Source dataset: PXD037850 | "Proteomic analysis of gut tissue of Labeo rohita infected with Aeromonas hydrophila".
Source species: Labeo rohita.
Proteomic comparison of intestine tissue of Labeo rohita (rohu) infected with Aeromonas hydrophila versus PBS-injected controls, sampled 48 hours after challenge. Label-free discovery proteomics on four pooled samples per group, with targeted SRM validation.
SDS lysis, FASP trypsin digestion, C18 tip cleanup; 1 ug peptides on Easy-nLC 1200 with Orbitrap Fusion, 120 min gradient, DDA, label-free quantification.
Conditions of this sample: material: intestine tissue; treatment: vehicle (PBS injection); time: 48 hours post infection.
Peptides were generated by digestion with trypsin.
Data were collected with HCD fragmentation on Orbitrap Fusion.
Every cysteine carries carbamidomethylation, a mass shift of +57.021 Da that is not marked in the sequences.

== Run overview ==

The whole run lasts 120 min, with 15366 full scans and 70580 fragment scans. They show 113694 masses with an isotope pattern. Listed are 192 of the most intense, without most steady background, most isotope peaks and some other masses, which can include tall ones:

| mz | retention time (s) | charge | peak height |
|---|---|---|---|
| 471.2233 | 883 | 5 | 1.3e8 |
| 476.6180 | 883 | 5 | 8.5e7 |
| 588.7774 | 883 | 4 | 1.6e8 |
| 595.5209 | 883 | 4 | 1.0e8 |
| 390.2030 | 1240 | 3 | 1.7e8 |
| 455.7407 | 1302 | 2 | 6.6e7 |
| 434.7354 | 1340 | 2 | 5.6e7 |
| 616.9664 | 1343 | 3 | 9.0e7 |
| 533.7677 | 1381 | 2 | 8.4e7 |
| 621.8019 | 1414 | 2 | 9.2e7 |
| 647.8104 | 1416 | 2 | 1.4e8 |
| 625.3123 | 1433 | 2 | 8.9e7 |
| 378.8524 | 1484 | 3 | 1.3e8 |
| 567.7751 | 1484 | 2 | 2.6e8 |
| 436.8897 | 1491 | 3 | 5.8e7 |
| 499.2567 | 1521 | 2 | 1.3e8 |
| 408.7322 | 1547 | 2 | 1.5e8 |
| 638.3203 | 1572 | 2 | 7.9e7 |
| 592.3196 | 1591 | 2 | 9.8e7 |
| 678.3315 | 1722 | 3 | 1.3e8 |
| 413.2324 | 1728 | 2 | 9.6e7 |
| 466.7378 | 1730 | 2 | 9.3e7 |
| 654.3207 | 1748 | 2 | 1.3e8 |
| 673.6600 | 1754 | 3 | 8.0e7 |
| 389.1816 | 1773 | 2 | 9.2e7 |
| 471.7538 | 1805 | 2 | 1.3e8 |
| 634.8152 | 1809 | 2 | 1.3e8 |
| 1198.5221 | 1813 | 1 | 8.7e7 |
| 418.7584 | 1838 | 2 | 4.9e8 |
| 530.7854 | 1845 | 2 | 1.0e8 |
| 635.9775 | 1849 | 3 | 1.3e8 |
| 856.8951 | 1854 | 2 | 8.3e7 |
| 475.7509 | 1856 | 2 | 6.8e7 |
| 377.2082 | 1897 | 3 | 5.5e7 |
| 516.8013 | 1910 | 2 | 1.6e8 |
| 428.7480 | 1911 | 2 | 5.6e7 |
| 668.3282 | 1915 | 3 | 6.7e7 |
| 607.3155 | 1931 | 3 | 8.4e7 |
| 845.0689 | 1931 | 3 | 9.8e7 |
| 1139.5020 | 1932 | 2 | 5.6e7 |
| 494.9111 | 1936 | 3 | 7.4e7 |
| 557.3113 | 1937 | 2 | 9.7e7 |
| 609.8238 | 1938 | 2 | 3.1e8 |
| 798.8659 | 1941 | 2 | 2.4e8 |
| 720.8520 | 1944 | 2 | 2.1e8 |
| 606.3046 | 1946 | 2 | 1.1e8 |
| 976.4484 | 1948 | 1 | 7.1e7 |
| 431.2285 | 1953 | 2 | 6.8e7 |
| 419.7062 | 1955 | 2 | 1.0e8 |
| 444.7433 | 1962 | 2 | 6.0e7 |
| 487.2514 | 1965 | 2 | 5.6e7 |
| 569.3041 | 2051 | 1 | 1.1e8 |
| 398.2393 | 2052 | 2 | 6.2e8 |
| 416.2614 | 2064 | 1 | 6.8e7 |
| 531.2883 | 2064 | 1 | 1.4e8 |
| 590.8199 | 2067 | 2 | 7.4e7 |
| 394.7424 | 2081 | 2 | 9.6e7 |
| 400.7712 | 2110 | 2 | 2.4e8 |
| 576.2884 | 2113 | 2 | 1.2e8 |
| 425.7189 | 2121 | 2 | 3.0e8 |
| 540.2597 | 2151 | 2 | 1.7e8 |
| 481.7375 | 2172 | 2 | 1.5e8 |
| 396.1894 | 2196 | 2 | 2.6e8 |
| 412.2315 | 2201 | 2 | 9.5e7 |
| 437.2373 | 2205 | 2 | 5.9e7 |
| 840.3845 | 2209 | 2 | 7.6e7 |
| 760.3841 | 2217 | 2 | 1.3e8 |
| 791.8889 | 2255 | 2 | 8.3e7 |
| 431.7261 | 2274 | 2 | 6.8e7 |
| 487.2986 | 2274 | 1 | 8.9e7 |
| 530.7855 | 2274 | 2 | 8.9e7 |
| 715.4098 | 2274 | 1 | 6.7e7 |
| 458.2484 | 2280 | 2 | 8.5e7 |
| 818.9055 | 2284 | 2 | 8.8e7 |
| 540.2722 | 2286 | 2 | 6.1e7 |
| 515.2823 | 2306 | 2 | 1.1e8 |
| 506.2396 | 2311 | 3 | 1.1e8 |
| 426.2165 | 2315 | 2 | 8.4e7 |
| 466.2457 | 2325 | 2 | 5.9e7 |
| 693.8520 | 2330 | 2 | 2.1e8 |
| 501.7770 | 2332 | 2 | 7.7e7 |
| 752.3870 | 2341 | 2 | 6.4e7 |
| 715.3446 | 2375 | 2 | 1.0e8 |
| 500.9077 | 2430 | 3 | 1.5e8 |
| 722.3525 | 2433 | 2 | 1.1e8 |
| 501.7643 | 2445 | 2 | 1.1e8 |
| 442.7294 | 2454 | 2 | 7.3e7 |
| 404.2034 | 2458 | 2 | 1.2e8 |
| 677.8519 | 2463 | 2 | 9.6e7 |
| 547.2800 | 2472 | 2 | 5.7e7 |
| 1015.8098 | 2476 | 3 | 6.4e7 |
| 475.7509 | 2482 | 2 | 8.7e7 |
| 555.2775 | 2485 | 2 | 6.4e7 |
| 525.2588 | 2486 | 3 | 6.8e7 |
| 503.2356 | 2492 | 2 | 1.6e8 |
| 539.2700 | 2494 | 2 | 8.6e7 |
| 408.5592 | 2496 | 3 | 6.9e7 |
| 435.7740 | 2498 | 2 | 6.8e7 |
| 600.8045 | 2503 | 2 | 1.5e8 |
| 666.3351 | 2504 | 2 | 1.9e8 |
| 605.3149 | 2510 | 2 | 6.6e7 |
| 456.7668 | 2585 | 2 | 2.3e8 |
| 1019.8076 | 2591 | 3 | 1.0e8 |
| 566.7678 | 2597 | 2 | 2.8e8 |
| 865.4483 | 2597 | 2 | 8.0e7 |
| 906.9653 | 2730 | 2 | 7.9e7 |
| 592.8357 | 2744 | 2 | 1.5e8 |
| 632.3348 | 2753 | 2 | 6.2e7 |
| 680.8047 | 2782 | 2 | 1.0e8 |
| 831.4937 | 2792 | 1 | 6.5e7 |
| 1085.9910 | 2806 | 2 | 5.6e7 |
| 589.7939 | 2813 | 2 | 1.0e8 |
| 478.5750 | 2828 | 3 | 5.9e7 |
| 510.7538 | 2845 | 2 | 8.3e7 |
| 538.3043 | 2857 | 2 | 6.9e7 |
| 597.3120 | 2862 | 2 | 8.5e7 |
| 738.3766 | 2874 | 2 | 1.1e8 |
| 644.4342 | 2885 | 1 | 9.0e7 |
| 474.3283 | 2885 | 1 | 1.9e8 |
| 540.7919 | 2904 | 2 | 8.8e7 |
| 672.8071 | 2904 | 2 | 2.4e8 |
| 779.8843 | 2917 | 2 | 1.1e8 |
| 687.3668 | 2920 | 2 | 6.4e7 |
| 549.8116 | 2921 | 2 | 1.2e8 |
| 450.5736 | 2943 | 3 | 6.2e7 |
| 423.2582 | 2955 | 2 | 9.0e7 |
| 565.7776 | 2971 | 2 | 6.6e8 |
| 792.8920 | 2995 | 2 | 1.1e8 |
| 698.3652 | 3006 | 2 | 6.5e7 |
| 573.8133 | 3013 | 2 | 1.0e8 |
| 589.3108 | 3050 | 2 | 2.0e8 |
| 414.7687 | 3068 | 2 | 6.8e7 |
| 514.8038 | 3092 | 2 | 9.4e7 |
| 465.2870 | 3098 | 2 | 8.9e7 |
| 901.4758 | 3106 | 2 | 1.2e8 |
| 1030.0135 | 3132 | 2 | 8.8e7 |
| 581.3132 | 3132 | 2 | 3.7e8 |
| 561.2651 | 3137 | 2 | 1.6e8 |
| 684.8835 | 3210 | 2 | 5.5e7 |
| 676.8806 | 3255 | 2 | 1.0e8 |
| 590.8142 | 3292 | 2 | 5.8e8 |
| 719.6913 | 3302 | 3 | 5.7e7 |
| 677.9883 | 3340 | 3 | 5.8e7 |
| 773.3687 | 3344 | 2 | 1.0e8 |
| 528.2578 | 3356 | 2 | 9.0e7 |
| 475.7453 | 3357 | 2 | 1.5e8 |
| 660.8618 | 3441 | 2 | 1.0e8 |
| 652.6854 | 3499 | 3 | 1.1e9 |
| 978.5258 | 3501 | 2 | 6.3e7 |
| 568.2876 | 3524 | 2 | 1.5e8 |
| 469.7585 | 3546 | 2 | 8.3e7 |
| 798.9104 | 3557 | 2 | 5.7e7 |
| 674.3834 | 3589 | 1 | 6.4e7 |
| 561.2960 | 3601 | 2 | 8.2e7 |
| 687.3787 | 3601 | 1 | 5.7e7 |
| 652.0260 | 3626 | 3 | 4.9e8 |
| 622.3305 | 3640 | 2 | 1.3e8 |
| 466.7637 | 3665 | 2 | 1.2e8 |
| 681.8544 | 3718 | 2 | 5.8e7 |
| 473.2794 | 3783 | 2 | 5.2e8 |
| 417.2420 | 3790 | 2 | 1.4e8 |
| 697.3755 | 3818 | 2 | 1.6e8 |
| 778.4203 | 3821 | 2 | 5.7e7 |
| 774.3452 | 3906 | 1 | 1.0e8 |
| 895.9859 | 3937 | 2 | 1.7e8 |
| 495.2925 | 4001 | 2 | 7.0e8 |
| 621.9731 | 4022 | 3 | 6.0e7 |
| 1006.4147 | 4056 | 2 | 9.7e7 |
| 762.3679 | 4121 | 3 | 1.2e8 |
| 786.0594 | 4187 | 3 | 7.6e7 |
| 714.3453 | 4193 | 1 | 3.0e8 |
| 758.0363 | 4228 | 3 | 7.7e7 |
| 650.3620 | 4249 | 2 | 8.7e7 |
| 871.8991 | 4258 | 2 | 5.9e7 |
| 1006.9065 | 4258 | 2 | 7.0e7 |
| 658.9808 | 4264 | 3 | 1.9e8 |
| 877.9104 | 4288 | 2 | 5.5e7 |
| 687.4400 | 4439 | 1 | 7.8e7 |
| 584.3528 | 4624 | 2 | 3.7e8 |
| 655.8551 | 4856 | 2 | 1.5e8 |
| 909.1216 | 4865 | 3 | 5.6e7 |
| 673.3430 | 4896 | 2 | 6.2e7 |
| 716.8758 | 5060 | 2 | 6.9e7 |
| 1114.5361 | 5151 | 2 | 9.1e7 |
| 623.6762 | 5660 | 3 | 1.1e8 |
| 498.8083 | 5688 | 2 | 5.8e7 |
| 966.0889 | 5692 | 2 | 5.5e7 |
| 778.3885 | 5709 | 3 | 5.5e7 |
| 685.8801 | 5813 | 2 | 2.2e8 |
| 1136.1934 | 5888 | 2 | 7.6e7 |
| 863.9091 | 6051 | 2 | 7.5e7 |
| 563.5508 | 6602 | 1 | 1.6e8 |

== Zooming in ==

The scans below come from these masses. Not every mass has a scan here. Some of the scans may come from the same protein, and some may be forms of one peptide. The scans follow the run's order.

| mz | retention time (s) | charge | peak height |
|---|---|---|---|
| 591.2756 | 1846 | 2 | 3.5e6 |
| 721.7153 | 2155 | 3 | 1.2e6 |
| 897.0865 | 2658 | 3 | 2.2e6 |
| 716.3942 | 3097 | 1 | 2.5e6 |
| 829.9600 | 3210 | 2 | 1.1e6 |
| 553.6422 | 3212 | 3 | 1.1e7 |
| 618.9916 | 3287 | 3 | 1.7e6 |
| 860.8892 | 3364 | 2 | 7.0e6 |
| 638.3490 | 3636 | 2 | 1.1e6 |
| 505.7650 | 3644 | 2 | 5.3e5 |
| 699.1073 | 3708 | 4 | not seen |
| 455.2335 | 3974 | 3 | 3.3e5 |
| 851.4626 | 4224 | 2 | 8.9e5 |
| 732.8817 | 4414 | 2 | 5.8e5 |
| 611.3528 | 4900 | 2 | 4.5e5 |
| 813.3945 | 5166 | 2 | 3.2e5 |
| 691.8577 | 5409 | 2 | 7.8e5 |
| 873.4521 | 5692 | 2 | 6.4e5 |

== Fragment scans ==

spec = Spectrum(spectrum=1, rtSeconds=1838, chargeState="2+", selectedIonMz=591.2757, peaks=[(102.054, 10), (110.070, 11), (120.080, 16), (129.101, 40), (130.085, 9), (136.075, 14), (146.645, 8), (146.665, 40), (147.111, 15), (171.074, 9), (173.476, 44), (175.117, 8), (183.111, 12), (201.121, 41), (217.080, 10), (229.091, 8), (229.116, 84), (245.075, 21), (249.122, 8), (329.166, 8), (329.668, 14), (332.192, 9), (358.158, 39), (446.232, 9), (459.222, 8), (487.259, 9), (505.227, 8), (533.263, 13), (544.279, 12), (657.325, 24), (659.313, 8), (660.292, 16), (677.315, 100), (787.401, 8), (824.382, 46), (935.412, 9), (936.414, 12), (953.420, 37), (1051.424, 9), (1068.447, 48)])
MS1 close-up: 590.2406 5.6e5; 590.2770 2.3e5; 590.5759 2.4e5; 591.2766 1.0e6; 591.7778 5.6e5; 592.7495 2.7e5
Interpretation: IDEFSGSNNAK (high, 99%)
Protein: 15-oxoprostaglandin 13-reductase (ROHU_024124, A0A498MY16)
Peak identities:
m/z 147.11: y1+
m/z 332.19: y3+
m/z 446.23: y4+
m/z 533.26: y5+
m/z 677.32: y7+
m/z 824.38: y8+
m/z 953.42: y9+
m/z 1068.45: y10+
m/z 229.12: b2+
m/z 358.16: b3+
m/z 505.23: b4+
m/z 129.10: y1-H2O+
m/z 130.09: y1-NH3+
m/z 660.29: y7-NH3+
m/z 935.41: y9-H2O+
m/z 1051.42: y10-NH3+
m/z 201.12: a2+
m/z 217.08: int DE-CO
m/z 229.09: int NN
m/z 245.08: int DE
m/z 102.05: imm. E
m/z 120.08: imm. F

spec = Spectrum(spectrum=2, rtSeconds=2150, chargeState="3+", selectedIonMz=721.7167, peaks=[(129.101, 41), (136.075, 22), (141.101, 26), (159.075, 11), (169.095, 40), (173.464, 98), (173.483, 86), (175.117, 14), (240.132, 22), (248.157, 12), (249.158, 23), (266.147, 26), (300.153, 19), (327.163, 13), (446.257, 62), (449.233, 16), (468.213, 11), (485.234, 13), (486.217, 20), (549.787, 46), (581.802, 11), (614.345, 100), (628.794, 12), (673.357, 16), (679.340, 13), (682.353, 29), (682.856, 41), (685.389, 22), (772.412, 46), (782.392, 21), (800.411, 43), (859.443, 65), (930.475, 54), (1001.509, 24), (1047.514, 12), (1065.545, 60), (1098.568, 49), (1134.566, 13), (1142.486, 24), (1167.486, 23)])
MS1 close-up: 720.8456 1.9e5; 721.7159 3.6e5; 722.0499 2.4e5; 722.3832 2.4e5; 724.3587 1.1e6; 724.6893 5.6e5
Interpretation: VSKPTASEPPAPAASSAPAPTTK (high, 99%)
Protein: Aminoacyl tRNA synthase complex-interacting multifunctional protein 1 (H4Q32_004865, A0ABQ8MZD7)
Peak identities:
m/z 248.16: y2+
m/z 446.26: y4+
m/z 614.35: y6+
m/z 772.41: y8+
m/z 859.44: y9+
m/z 930.48: y10+
m/z 1001.51: y11+
m/z 1098.57: y12+
m/z 549.79: y12++
m/z 682.35: y15++
m/z 800.41: b8+
m/z 449.23: b9++
m/z 1065.55: b11+
m/z 581.80: b12++
m/z 129.10: y1-H2O+
m/z 673.36: y15-H2O++
m/z 169.10: b2-H2O+
m/z 782.39: b8-H2O+
m/z 159.08: int AS
m/z 240.13: int APA
m/z 266.15: int PPA
m/z 300.15: int PTT
m/z 327.16: int PAAS
m/z 485.23: int PAASSA
m/z 486.22: int PTASE
m/z 682.86: y15++ isotope

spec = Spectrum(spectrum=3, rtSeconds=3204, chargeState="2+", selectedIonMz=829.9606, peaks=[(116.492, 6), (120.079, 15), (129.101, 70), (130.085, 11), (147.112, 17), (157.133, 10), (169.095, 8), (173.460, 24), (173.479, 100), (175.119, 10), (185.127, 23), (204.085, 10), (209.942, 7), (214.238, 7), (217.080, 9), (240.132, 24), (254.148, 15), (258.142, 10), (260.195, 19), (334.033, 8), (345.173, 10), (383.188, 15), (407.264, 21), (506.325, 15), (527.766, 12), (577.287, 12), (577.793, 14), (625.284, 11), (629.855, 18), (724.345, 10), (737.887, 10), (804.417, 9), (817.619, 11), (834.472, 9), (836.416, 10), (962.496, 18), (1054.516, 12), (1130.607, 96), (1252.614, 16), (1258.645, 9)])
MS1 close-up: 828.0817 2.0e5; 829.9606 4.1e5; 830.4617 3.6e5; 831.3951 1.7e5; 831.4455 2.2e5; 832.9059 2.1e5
Interpretation: ALSEKPENANVVFLK (high, 99%)
Protein: 15-oxoprostaglandin 13-reductase (ROHU_024124, A0A498MY16)
Peak identities:
m/z 147.11: y1+
m/z 260.20: y2+
m/z 407.26: y3+
m/z 506.33: y4+
m/z 1130.61: y10+
m/z 629.86: y11++
m/z 737.89: y13++
m/z 185.13: b2+
m/z 1054.52: b10+
m/z 527.77: b10++
m/z 577.29: b11++
m/z 129.10: y1-H2O+
m/z 130.09: y1-NH3+
m/z 254.15: b3-H2O+
m/z 383.19: b4-H2O+
m/z 157.13: a2+
m/z 217.08: int SE
m/z 240.13: int EK-H2O
m/z 258.14: int EK
m/z 345.17: int SEK
m/z 120.08: imm. F
m/z 577.79: b11++ isotope

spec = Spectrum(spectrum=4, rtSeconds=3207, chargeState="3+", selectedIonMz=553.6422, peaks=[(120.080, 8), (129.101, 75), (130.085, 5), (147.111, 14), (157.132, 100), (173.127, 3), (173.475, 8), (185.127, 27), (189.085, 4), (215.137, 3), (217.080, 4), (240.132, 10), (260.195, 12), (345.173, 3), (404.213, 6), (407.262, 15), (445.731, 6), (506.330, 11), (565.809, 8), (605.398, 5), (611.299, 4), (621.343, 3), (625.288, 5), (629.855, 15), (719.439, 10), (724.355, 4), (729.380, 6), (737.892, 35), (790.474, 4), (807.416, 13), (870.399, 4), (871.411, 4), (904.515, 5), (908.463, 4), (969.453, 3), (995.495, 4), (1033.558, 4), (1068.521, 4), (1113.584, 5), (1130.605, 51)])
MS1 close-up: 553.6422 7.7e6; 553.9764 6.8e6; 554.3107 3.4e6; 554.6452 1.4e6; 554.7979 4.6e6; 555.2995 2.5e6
The same neutral mass as scan 3, in a different charge state and at about the same time. The peaks in common include that scan's b2+, y1+, y2+, y3+, y4+, y10+, y11++ and y13++.
Interpretation: ALSEKPENANVVFLK (high, 99%)
Protein: 15-oxoprostaglandin 13-reductase (ROHU_024124, A0A498MY16)
Peak identities:
m/z 147.11: y1+
m/z 260.20: y2+
m/z 407.26: y3+
m/z 506.33: y4+
m/z 605.40: y5+
m/z 719.44: y6+
m/z 790.47: y7+
m/z 904.52: y8+
m/z 1033.56: y9+
m/z 1130.61: y10+
m/z 565.81: y10++
m/z 629.86: y11++
m/z 737.89: y13++
m/z 185.13: b2+
m/z 129.10: y1-H2O+
m/z 130.09: y1-NH3+
m/z 1113.58: y10-NH3+
m/z 621.34: y11-NH3++
m/z 729.38: y13-NH3++
m/z 157.13: a2+
m/z 189.09: int SE-CO
m/z 217.08: int SE
m/z 345.17: int SEK
m/z 625.29: int PENANV
m/z 120.08: imm. F

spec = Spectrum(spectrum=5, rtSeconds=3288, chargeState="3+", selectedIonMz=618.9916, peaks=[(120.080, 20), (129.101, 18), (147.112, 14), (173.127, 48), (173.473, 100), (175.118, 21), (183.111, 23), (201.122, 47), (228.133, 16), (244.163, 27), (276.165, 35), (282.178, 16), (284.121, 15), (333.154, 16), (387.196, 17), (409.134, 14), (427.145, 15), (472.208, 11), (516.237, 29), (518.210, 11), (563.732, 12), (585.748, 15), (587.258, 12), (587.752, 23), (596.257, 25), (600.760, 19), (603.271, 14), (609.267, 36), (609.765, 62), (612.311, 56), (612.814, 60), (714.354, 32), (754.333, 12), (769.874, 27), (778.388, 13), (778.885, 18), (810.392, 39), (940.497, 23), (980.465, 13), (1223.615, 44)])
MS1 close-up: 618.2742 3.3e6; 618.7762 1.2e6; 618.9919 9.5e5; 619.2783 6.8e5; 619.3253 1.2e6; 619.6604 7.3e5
Interpretation: VTVQGFPGEPDKELNPK (fairly high, 90%)
Protein: Aminoacyl tRNA synthase complex-interacting multifunctional protein 1 (H4Q32_004865, A0ABQ8MZD7)
Peak identities:
m/z 147.11: y1+
m/z 244.16: y2+
m/z 940.50: y8+
m/z 1223.62: y11+
m/z 612.31: y11++
m/z 714.35: y13++
m/z 778.39: y14++
m/z 201.12: b2+
m/z 129.10: y1-H2O+
m/z 769.87: y14-NH3++
m/z 183.11: b2-H2O+
m/z 282.18: b3-H2O+
m/z 173.13: a2+
m/z 284.12: int PGE
m/z 333.15: int QGF
m/z 120.08: imm. F
m/z 612.81: y11++ isotope
m/z 778.89: y14++ isotope

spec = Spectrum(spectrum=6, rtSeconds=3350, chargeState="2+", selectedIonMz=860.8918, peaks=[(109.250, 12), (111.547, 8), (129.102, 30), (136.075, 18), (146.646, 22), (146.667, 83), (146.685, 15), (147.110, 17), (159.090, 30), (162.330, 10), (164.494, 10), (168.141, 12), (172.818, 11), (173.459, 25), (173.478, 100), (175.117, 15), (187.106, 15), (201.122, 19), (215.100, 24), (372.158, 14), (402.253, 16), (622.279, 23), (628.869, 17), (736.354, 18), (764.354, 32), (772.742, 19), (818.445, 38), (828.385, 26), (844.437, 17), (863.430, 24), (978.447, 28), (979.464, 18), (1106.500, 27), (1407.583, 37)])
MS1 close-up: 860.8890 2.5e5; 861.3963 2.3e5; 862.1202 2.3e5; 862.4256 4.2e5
Interpretation: VDVDDAQDVAASCDIK (high, 99%)
Protein: 15-oxoprostaglandin 13-reductase (ROHU_024124, A0A498MY16)
Peak identities:
m/z 147.11: y1+
m/z 622.28: y5+
m/z 764.35: y7+
m/z 863.43: y8+
m/z 978.45: y9+
m/z 1106.50: y10+
m/z 1407.58: y13+
m/z 215.10: b2+
m/z 129.10: y1-H2O+
m/z 187.11: a2+

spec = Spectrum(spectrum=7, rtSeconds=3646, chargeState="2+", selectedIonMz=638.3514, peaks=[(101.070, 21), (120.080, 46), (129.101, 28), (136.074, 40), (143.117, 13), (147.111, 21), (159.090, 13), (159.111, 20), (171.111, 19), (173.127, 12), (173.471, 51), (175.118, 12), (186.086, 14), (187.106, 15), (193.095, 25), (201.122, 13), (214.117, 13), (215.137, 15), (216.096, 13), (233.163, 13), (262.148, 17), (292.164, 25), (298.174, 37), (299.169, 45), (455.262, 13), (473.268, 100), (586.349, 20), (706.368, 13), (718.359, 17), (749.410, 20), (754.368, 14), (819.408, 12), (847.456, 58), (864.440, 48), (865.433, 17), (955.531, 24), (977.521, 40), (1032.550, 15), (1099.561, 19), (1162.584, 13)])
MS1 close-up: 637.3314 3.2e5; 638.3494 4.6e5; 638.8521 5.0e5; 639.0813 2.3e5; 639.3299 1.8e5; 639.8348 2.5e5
Interpretation: LGQLDYLPTQK (high, 99%)
Protein: Guanine nucleotide-binding protein subunit alpha-13 (H4Q32_016583, A0ABQ8M8B8)
Peak identities:
m/z 147.11: y1+
m/z 473.27: y4+
m/z 586.35: y5+
m/z 749.41: y6+
m/z 864.44: y7+
m/z 977.52: y8+
m/z 171.11: b2+
m/z 299.17: b3+
m/z 129.10: y1-H2O+
m/z 455.26: y4-H2O+
m/z 143.12: a2+
m/z 101.07: imm. Q
m/z 136.07: imm. Y

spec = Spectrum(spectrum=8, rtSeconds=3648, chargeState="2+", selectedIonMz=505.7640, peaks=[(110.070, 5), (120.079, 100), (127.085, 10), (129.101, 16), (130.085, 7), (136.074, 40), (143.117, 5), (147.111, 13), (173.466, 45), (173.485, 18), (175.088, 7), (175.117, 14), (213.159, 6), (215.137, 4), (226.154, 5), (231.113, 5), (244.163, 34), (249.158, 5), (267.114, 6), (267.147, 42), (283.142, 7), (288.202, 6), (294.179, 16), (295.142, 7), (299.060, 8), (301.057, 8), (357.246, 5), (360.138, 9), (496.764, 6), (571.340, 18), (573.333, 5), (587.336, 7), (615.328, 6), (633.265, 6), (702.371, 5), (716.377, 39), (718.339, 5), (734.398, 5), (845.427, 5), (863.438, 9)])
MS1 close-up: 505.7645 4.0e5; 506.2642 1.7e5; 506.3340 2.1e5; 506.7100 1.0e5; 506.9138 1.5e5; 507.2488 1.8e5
Interpretation: FFTEELPK (high, 99%)
Protein: Carboxylic ester hydrolase (ROHU_026428, A0A498MFY3)
Peak identities:
m/z 147.11: y1+
m/z 244.16: y2+
m/z 357.25: y3+
m/z 615.33: y5+
m/z 716.38: y6+
m/z 863.44: y7+
m/z 295.14: b2+
m/z 129.10: y1-H2O+
m/z 130.09: y1-NH3+
m/z 226.15: y2-H2O+
m/z 845.43: y7-H2O+
m/z 267.15: a2+
m/z 360.14: int TEE
m/z 120.08: imm. F

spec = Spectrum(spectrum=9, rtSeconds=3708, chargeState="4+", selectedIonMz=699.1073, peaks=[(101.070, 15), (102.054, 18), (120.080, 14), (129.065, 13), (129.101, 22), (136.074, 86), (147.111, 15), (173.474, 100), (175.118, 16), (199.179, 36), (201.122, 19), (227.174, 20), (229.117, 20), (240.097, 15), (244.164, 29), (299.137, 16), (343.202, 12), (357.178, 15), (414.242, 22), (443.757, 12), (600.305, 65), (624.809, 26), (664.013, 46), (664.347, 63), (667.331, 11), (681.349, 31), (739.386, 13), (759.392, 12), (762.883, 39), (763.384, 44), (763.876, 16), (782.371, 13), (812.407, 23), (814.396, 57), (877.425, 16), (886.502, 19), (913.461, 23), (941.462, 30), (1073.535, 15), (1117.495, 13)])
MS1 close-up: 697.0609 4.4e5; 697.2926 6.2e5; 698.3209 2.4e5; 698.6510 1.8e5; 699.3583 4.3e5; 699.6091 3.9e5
Interpretation: IISAEKHPDADALYVEQVDVGEAAPR (fairly high, 90%)
Protein: Aminoacyl tRNA synthase complex-interacting multifunctional protein 1 (H4Q32_004865, A0ABQ8MZD7)
Peak identities:
m/z 175.12: y1+
m/z 343.20: y3+
m/z 414.24: y4+
m/z 600.31: y6+
m/z 814.40: y8+
m/z 913.46: y9+
m/z 227.17: b2+
m/z 624.81: b12++
m/z 681.35: b13++
m/z 762.88: b14++
m/z 812.41: b15++
m/z 199.18: a2+
m/z 201.12: int IS
m/z 229.12: int VE
m/z 101.07: imm. Q
m/z 102.05: imm. E
m/z 136.07: imm. Y
m/z 763.38: b14++ isotope

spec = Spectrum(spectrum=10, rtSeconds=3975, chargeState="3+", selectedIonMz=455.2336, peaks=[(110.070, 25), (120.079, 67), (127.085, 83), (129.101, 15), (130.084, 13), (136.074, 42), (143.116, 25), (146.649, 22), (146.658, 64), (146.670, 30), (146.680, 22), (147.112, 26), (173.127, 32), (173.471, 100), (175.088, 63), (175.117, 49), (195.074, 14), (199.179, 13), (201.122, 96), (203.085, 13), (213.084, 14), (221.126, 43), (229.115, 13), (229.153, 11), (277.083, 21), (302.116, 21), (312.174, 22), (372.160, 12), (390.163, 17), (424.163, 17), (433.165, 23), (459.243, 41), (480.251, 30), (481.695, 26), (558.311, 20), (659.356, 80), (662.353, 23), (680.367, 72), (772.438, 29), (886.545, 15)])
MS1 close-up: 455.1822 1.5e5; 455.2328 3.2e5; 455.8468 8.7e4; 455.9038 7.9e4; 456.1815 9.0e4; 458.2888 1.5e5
Interpretation: AMEM[Oxidation]LITVFHR (fairly high, 95%)
Protein: Dolichyl-diphosphooligosaccharide--protein glycosyltransferase subunit KCP2 (ROHU_030847, A0A498LPF0)
Peak identities:
m/z 175.12: y1+
m/z 312.17: y2+
m/z 459.24: y3+
m/z 558.31: y4+
m/z 659.36: y5+
m/z 772.44: y6+
m/z 203.09: b2+
m/z 175.09: a2+
m/z 390.16: int EM[Oxidation]L
m/z 110.07: imm. H
m/z 120.08: imm. F

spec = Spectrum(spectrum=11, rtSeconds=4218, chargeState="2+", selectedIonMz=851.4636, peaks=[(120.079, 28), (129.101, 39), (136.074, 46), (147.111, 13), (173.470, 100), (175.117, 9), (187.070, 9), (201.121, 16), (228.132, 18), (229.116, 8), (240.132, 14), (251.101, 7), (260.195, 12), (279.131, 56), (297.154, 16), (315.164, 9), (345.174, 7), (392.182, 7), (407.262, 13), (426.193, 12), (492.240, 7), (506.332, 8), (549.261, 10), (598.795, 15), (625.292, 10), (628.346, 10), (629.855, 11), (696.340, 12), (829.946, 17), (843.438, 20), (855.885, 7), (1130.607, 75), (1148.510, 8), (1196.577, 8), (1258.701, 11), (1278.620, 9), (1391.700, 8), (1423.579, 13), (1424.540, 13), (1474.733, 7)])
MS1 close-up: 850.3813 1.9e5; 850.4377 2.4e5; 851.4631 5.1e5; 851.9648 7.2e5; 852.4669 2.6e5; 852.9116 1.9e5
Against scan 3, the neutral mass is about 43.01 Da heavier. Shared peaks include that scan's y1+, y2+, y3+, y4+, y10+ and y11++. Moved by the same mass, divided by the ion's charge: that scan's b2+ to 228.13, b10++ to 549.26, b11++ to 598.80.
Interpretation: [Carbamyl]-ALSEKPENANVVFLK (medium, 80%)
Protein: 15-oxoprostaglandin 13-reductase (ROHU_024124, A0A498MY16), if the peptide is right
Peak identities:
m/z 147.11: y1+
m/z 260.20: y2+
m/z 407.26: y3+
m/z 506.33: y4+
m/z 1130.61: y10+
m/z 1258.70: y11+
m/z 629.86: y11++
m/z 228.13: b2+
m/z 315.16: b3+
m/z 492.24: b9++
m/z 549.26: b10++
m/z 1196.58: b11+
m/z 598.80: b11++
m/z 129.10: y1-H2O+
m/z 297.15: b3-H2O+
m/z 426.19: b4-H2O+
m/z 1278.62: b12-NH3+
m/z 345.17: int SEK
m/z 625.29: int PENANV
m/z 120.08: imm. F

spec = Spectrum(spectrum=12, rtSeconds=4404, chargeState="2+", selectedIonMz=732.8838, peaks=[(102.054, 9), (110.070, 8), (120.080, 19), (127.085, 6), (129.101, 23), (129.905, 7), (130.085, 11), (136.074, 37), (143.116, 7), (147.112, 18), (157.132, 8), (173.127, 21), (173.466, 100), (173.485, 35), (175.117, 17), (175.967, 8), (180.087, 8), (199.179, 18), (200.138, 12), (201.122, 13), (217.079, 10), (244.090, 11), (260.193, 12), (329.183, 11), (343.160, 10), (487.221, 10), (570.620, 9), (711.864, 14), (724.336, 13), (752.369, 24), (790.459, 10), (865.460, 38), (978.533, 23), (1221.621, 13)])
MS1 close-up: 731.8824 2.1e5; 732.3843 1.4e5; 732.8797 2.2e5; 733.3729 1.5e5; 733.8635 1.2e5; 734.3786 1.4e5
Interpretation: SGVNEIIAEEYLK (high, 98%)
Protein: Carboxylic ester hydrolase (ROHU_026428, A0A498MFY3)
Peak identities:
m/z 147.11: y1+
m/z 260.19: y2+
m/z 752.37: y6+
m/z 865.46: y7+
m/z 978.53: y8+
m/z 1221.62: y10+
m/z 487.22: b5+
m/z 129.10: y1-H2O+
m/z 130.09: y1-NH3+
m/z 102.05: imm. E
m/z 136.07: imm. Y

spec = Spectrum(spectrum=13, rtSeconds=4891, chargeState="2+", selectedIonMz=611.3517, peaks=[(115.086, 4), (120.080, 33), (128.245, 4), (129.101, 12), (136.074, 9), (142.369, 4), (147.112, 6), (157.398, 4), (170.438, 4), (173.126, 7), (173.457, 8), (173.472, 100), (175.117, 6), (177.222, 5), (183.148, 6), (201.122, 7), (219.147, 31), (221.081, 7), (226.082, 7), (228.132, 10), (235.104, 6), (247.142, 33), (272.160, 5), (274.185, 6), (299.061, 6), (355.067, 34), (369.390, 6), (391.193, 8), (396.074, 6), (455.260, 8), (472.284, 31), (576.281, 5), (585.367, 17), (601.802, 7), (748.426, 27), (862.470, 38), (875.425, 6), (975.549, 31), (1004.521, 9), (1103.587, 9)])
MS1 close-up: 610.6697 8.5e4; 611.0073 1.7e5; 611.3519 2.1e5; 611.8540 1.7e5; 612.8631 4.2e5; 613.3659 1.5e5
Interpretation: VFLNYLPSIR (high, 99%)
Protein: Guanine nucleotide-binding protein subunit alpha-13 (H4Q32_016583, A0ABQ8M8B8)
Peak identities:
m/z 175.12: y1+
m/z 472.28: y4+
m/z 585.37: y5+
m/z 748.43: y6+
m/z 862.47: y7+
m/z 975.55: y8+
m/z 247.14: b2+
m/z 455.26: y4-NH3+
m/z 219.15: a2+
m/z 173.13: int SI-CO
m/z 201.12: int SI
m/z 228.13: int LN
m/z 391.19: int LNY
m/z 120.08: imm. F
m/z 136.07: imm. Y

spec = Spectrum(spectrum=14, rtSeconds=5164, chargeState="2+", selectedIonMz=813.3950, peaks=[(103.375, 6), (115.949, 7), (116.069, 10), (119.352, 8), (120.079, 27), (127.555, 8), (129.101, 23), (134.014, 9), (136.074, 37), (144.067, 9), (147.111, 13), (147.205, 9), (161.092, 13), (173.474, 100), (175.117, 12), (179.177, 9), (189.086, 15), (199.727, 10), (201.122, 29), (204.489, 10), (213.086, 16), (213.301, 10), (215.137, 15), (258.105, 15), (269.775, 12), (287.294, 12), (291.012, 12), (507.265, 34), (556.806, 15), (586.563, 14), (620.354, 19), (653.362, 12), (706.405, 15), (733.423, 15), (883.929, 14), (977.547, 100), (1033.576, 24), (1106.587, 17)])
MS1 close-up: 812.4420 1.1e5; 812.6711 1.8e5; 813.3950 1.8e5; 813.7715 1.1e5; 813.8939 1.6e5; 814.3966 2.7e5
Interpretation: STSDEEPFLIFANR (high, 99%)
Protein: Low-density lipo receptor-related 1-like protein (ROHU_016624, A0A498NJN5)
Peak identities:
m/z 175.12: y1+
m/z 507.27: y4+
m/z 620.35: y5+
m/z 733.42: y6+
m/z 977.55: y8+
m/z 1106.59: y9+
m/z 189.09: b2+
m/z 258.11: b3-H2O+
m/z 161.09: a2+
m/z 120.08: imm. F

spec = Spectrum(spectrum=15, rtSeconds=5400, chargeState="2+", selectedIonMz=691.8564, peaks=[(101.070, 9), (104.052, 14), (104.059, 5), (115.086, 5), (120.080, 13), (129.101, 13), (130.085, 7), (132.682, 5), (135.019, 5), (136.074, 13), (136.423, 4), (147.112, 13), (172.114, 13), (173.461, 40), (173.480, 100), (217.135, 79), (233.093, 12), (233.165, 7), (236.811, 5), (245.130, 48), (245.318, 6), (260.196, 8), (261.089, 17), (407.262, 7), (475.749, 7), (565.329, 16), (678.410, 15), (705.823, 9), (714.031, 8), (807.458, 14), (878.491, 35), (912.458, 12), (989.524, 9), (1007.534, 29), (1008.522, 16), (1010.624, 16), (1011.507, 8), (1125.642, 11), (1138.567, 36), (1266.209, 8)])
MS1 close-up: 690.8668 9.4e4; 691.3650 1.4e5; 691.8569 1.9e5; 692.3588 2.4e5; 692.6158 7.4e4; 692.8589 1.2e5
Interpretation: MLMEAELGTFLK (high, 99%)
Protein: Dolichyl-diphosphooligosaccharide--protein glycosyltransferase subunit KCP2 (ROHU_030847, A0A498LPF0)
Peak identities:
m/z 147.11: y1+
m/z 260.20: y2+
m/z 407.26: y3+
m/z 565.33: y5+
m/z 678.41: y6+
m/z 807.46: y7+
m/z 878.49: y8+
m/z 1007.53: y9+
m/z 1138.57: y10+
m/z 245.13: b2+
m/z 129.10: y1-H2O+
m/z 130.09: y1-NH3+
m/z 989.52: y9-H2O+
m/z 217.14: a2+
m/z 233.09: int ME-CO
m/z 261.09: int ME
m/z 104.05: imm. M
m/z 120.08: imm. F

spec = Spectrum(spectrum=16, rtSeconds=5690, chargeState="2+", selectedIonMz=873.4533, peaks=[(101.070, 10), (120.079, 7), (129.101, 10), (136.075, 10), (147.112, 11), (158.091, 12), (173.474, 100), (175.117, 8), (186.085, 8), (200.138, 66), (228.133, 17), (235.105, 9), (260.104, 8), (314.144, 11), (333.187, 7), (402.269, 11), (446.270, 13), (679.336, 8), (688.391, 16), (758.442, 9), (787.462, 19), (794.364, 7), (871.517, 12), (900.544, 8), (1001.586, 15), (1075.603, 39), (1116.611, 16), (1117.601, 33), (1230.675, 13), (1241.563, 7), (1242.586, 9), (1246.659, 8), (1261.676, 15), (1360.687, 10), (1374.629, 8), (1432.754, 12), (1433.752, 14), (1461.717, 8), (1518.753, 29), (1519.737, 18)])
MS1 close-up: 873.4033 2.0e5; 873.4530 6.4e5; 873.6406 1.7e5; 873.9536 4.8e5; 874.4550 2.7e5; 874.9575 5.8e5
Interpretation: NAQGNWGFLDQIAALK (high, 99%)
Protein: Carboxylic ester hydrolase (ROHU_026428, A0A498MFY3)
Peak identities:
m/z 147.11: y1+
m/z 402.27: y4+
m/z 758.44: y7+
m/z 871.52: y8+
m/z 1075.60: y10+
m/z 1261.68: y11+
m/z 1432.75: y13+
m/z 186.09: b2+
m/z 314.14: b3+
m/z 129.10: y1-H2O+
m/z 158.09: a2+
m/z 101.07: imm. Q
m/z 120.08: imm. F
m/z 1433.75: y13+ isotope

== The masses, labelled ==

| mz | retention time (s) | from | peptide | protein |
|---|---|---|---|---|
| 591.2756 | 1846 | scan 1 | IDEFSGSNNAK | 15-oxoprostaglandin 13-reductase (A0A498MY16) |
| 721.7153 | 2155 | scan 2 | VSKPTASEPPAPAASSAPAPTTK | Aminoacyl tRNA synthase complex-interacting multifunctional protein 1 (A0ABQ8MZD7) |
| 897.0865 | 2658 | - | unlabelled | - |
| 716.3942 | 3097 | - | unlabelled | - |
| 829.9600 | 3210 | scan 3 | ALSEKPENANVVFLK | 15-oxoprostaglandin 13-reductase (A0A498MY16) |
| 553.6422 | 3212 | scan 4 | ALSEKPENANVVFLK | 15-oxoprostaglandin 13-reductase (A0A498MY16) |
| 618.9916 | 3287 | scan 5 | VTVQGFPGEPDKELNPK | Aminoacyl tRNA synthase complex-interacting multifunctional protein 1 (A0ABQ8MZD7) |
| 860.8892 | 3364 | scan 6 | VDVDDAQDVAASCDIK | 15-oxoprostaglandin 13-reductase (A0A498MY16) |
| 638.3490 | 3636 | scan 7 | LGQLDYLPTQK | Guanine nucleotide-binding protein subunit alpha-13 (A0ABQ8M8B8) |
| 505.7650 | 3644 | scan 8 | FFTEELPK | Carboxylic ester hydrolase (A0A498MFY3) |
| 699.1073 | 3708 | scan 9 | IISAEKHPDADALYVEQVDVGEAAPR | Aminoacyl tRNA synthase complex-interacting multifunctional protein 1 (A0ABQ8MZD7) |
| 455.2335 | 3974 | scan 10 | AMEM[Oxidation]LITVFHR | Dolichyl-diphosphooligosaccharide--protein glycosyltransferase subunit KCP2 (A0A498LPF0) |
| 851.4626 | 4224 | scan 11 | [Carbamyl]-ALSEKPENANVVFLK (uncertain) | 15-oxoprostaglandin 13-reductase (A0A498MY16), if the peptide is right |
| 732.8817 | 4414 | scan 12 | SGVNEIIAEEYLK | Carboxylic ester hydrolase (A0A498MFY3) |
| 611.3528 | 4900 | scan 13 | VFLNYLPSIR | Guanine nucleotide-binding protein subunit alpha-13 (A0ABQ8M8B8) |
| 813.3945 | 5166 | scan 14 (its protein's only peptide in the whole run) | STSDEEPFLIFANR | Low-density lipo receptor-related 1-like protein (A0A498NJN5) (rests on one peptide) |
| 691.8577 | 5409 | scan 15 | MLMEAELGTFLK | Dolichyl-diphosphooligosaccharide--protein glycosyltransferase subunit KCP2 (A0A498LPF0) |
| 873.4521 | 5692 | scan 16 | NAQGNWGFLDQIAALK | Carboxylic ester hydrolase (A0A498MFY3) |

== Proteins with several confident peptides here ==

- Scans 1, 3, 4 and 6: 3 peptides of 15-oxoprostaglandin 13-reductase (ROHU_024124, A0A498MY16). These scans cover residues 232-262 and 276-286 of its 295 residues. Scan 11 may belong here too.
- Scans 2, 5 and 9: 3 peptides of Aminoacyl tRNA synthase complex-interacting multifunctional protein 1 (H4Q32_004865, A0ABQ8MZD7). These scans cover residues 90-112, 160-185 and 247-263 of its 308 residues.
- Scans 7 and 13: 2 peptides of Guanine nucleotide-binding protein subunit alpha-13 (H4Q32_016583, A0ABQ8M8B8). These scans cover residues 140-149 and 183-193 of its 393 residues.
- Scans 8, 12 and 16: 3 peptides of Carboxylic ester hydrolase (ROHU_026428, A0A498MFY3). These scans cover residues 187-202, 304-316 and 462-469 of its 477 residues.
- Scans 10 and 15: 2 peptides of Dolichyl-diphosphooligosaccharide--protein glycosyltransferase subunit KCP2 (ROHU_030847, A0A498LPF0). These scans cover residues 84-94 and 112-123 of its 178 residues.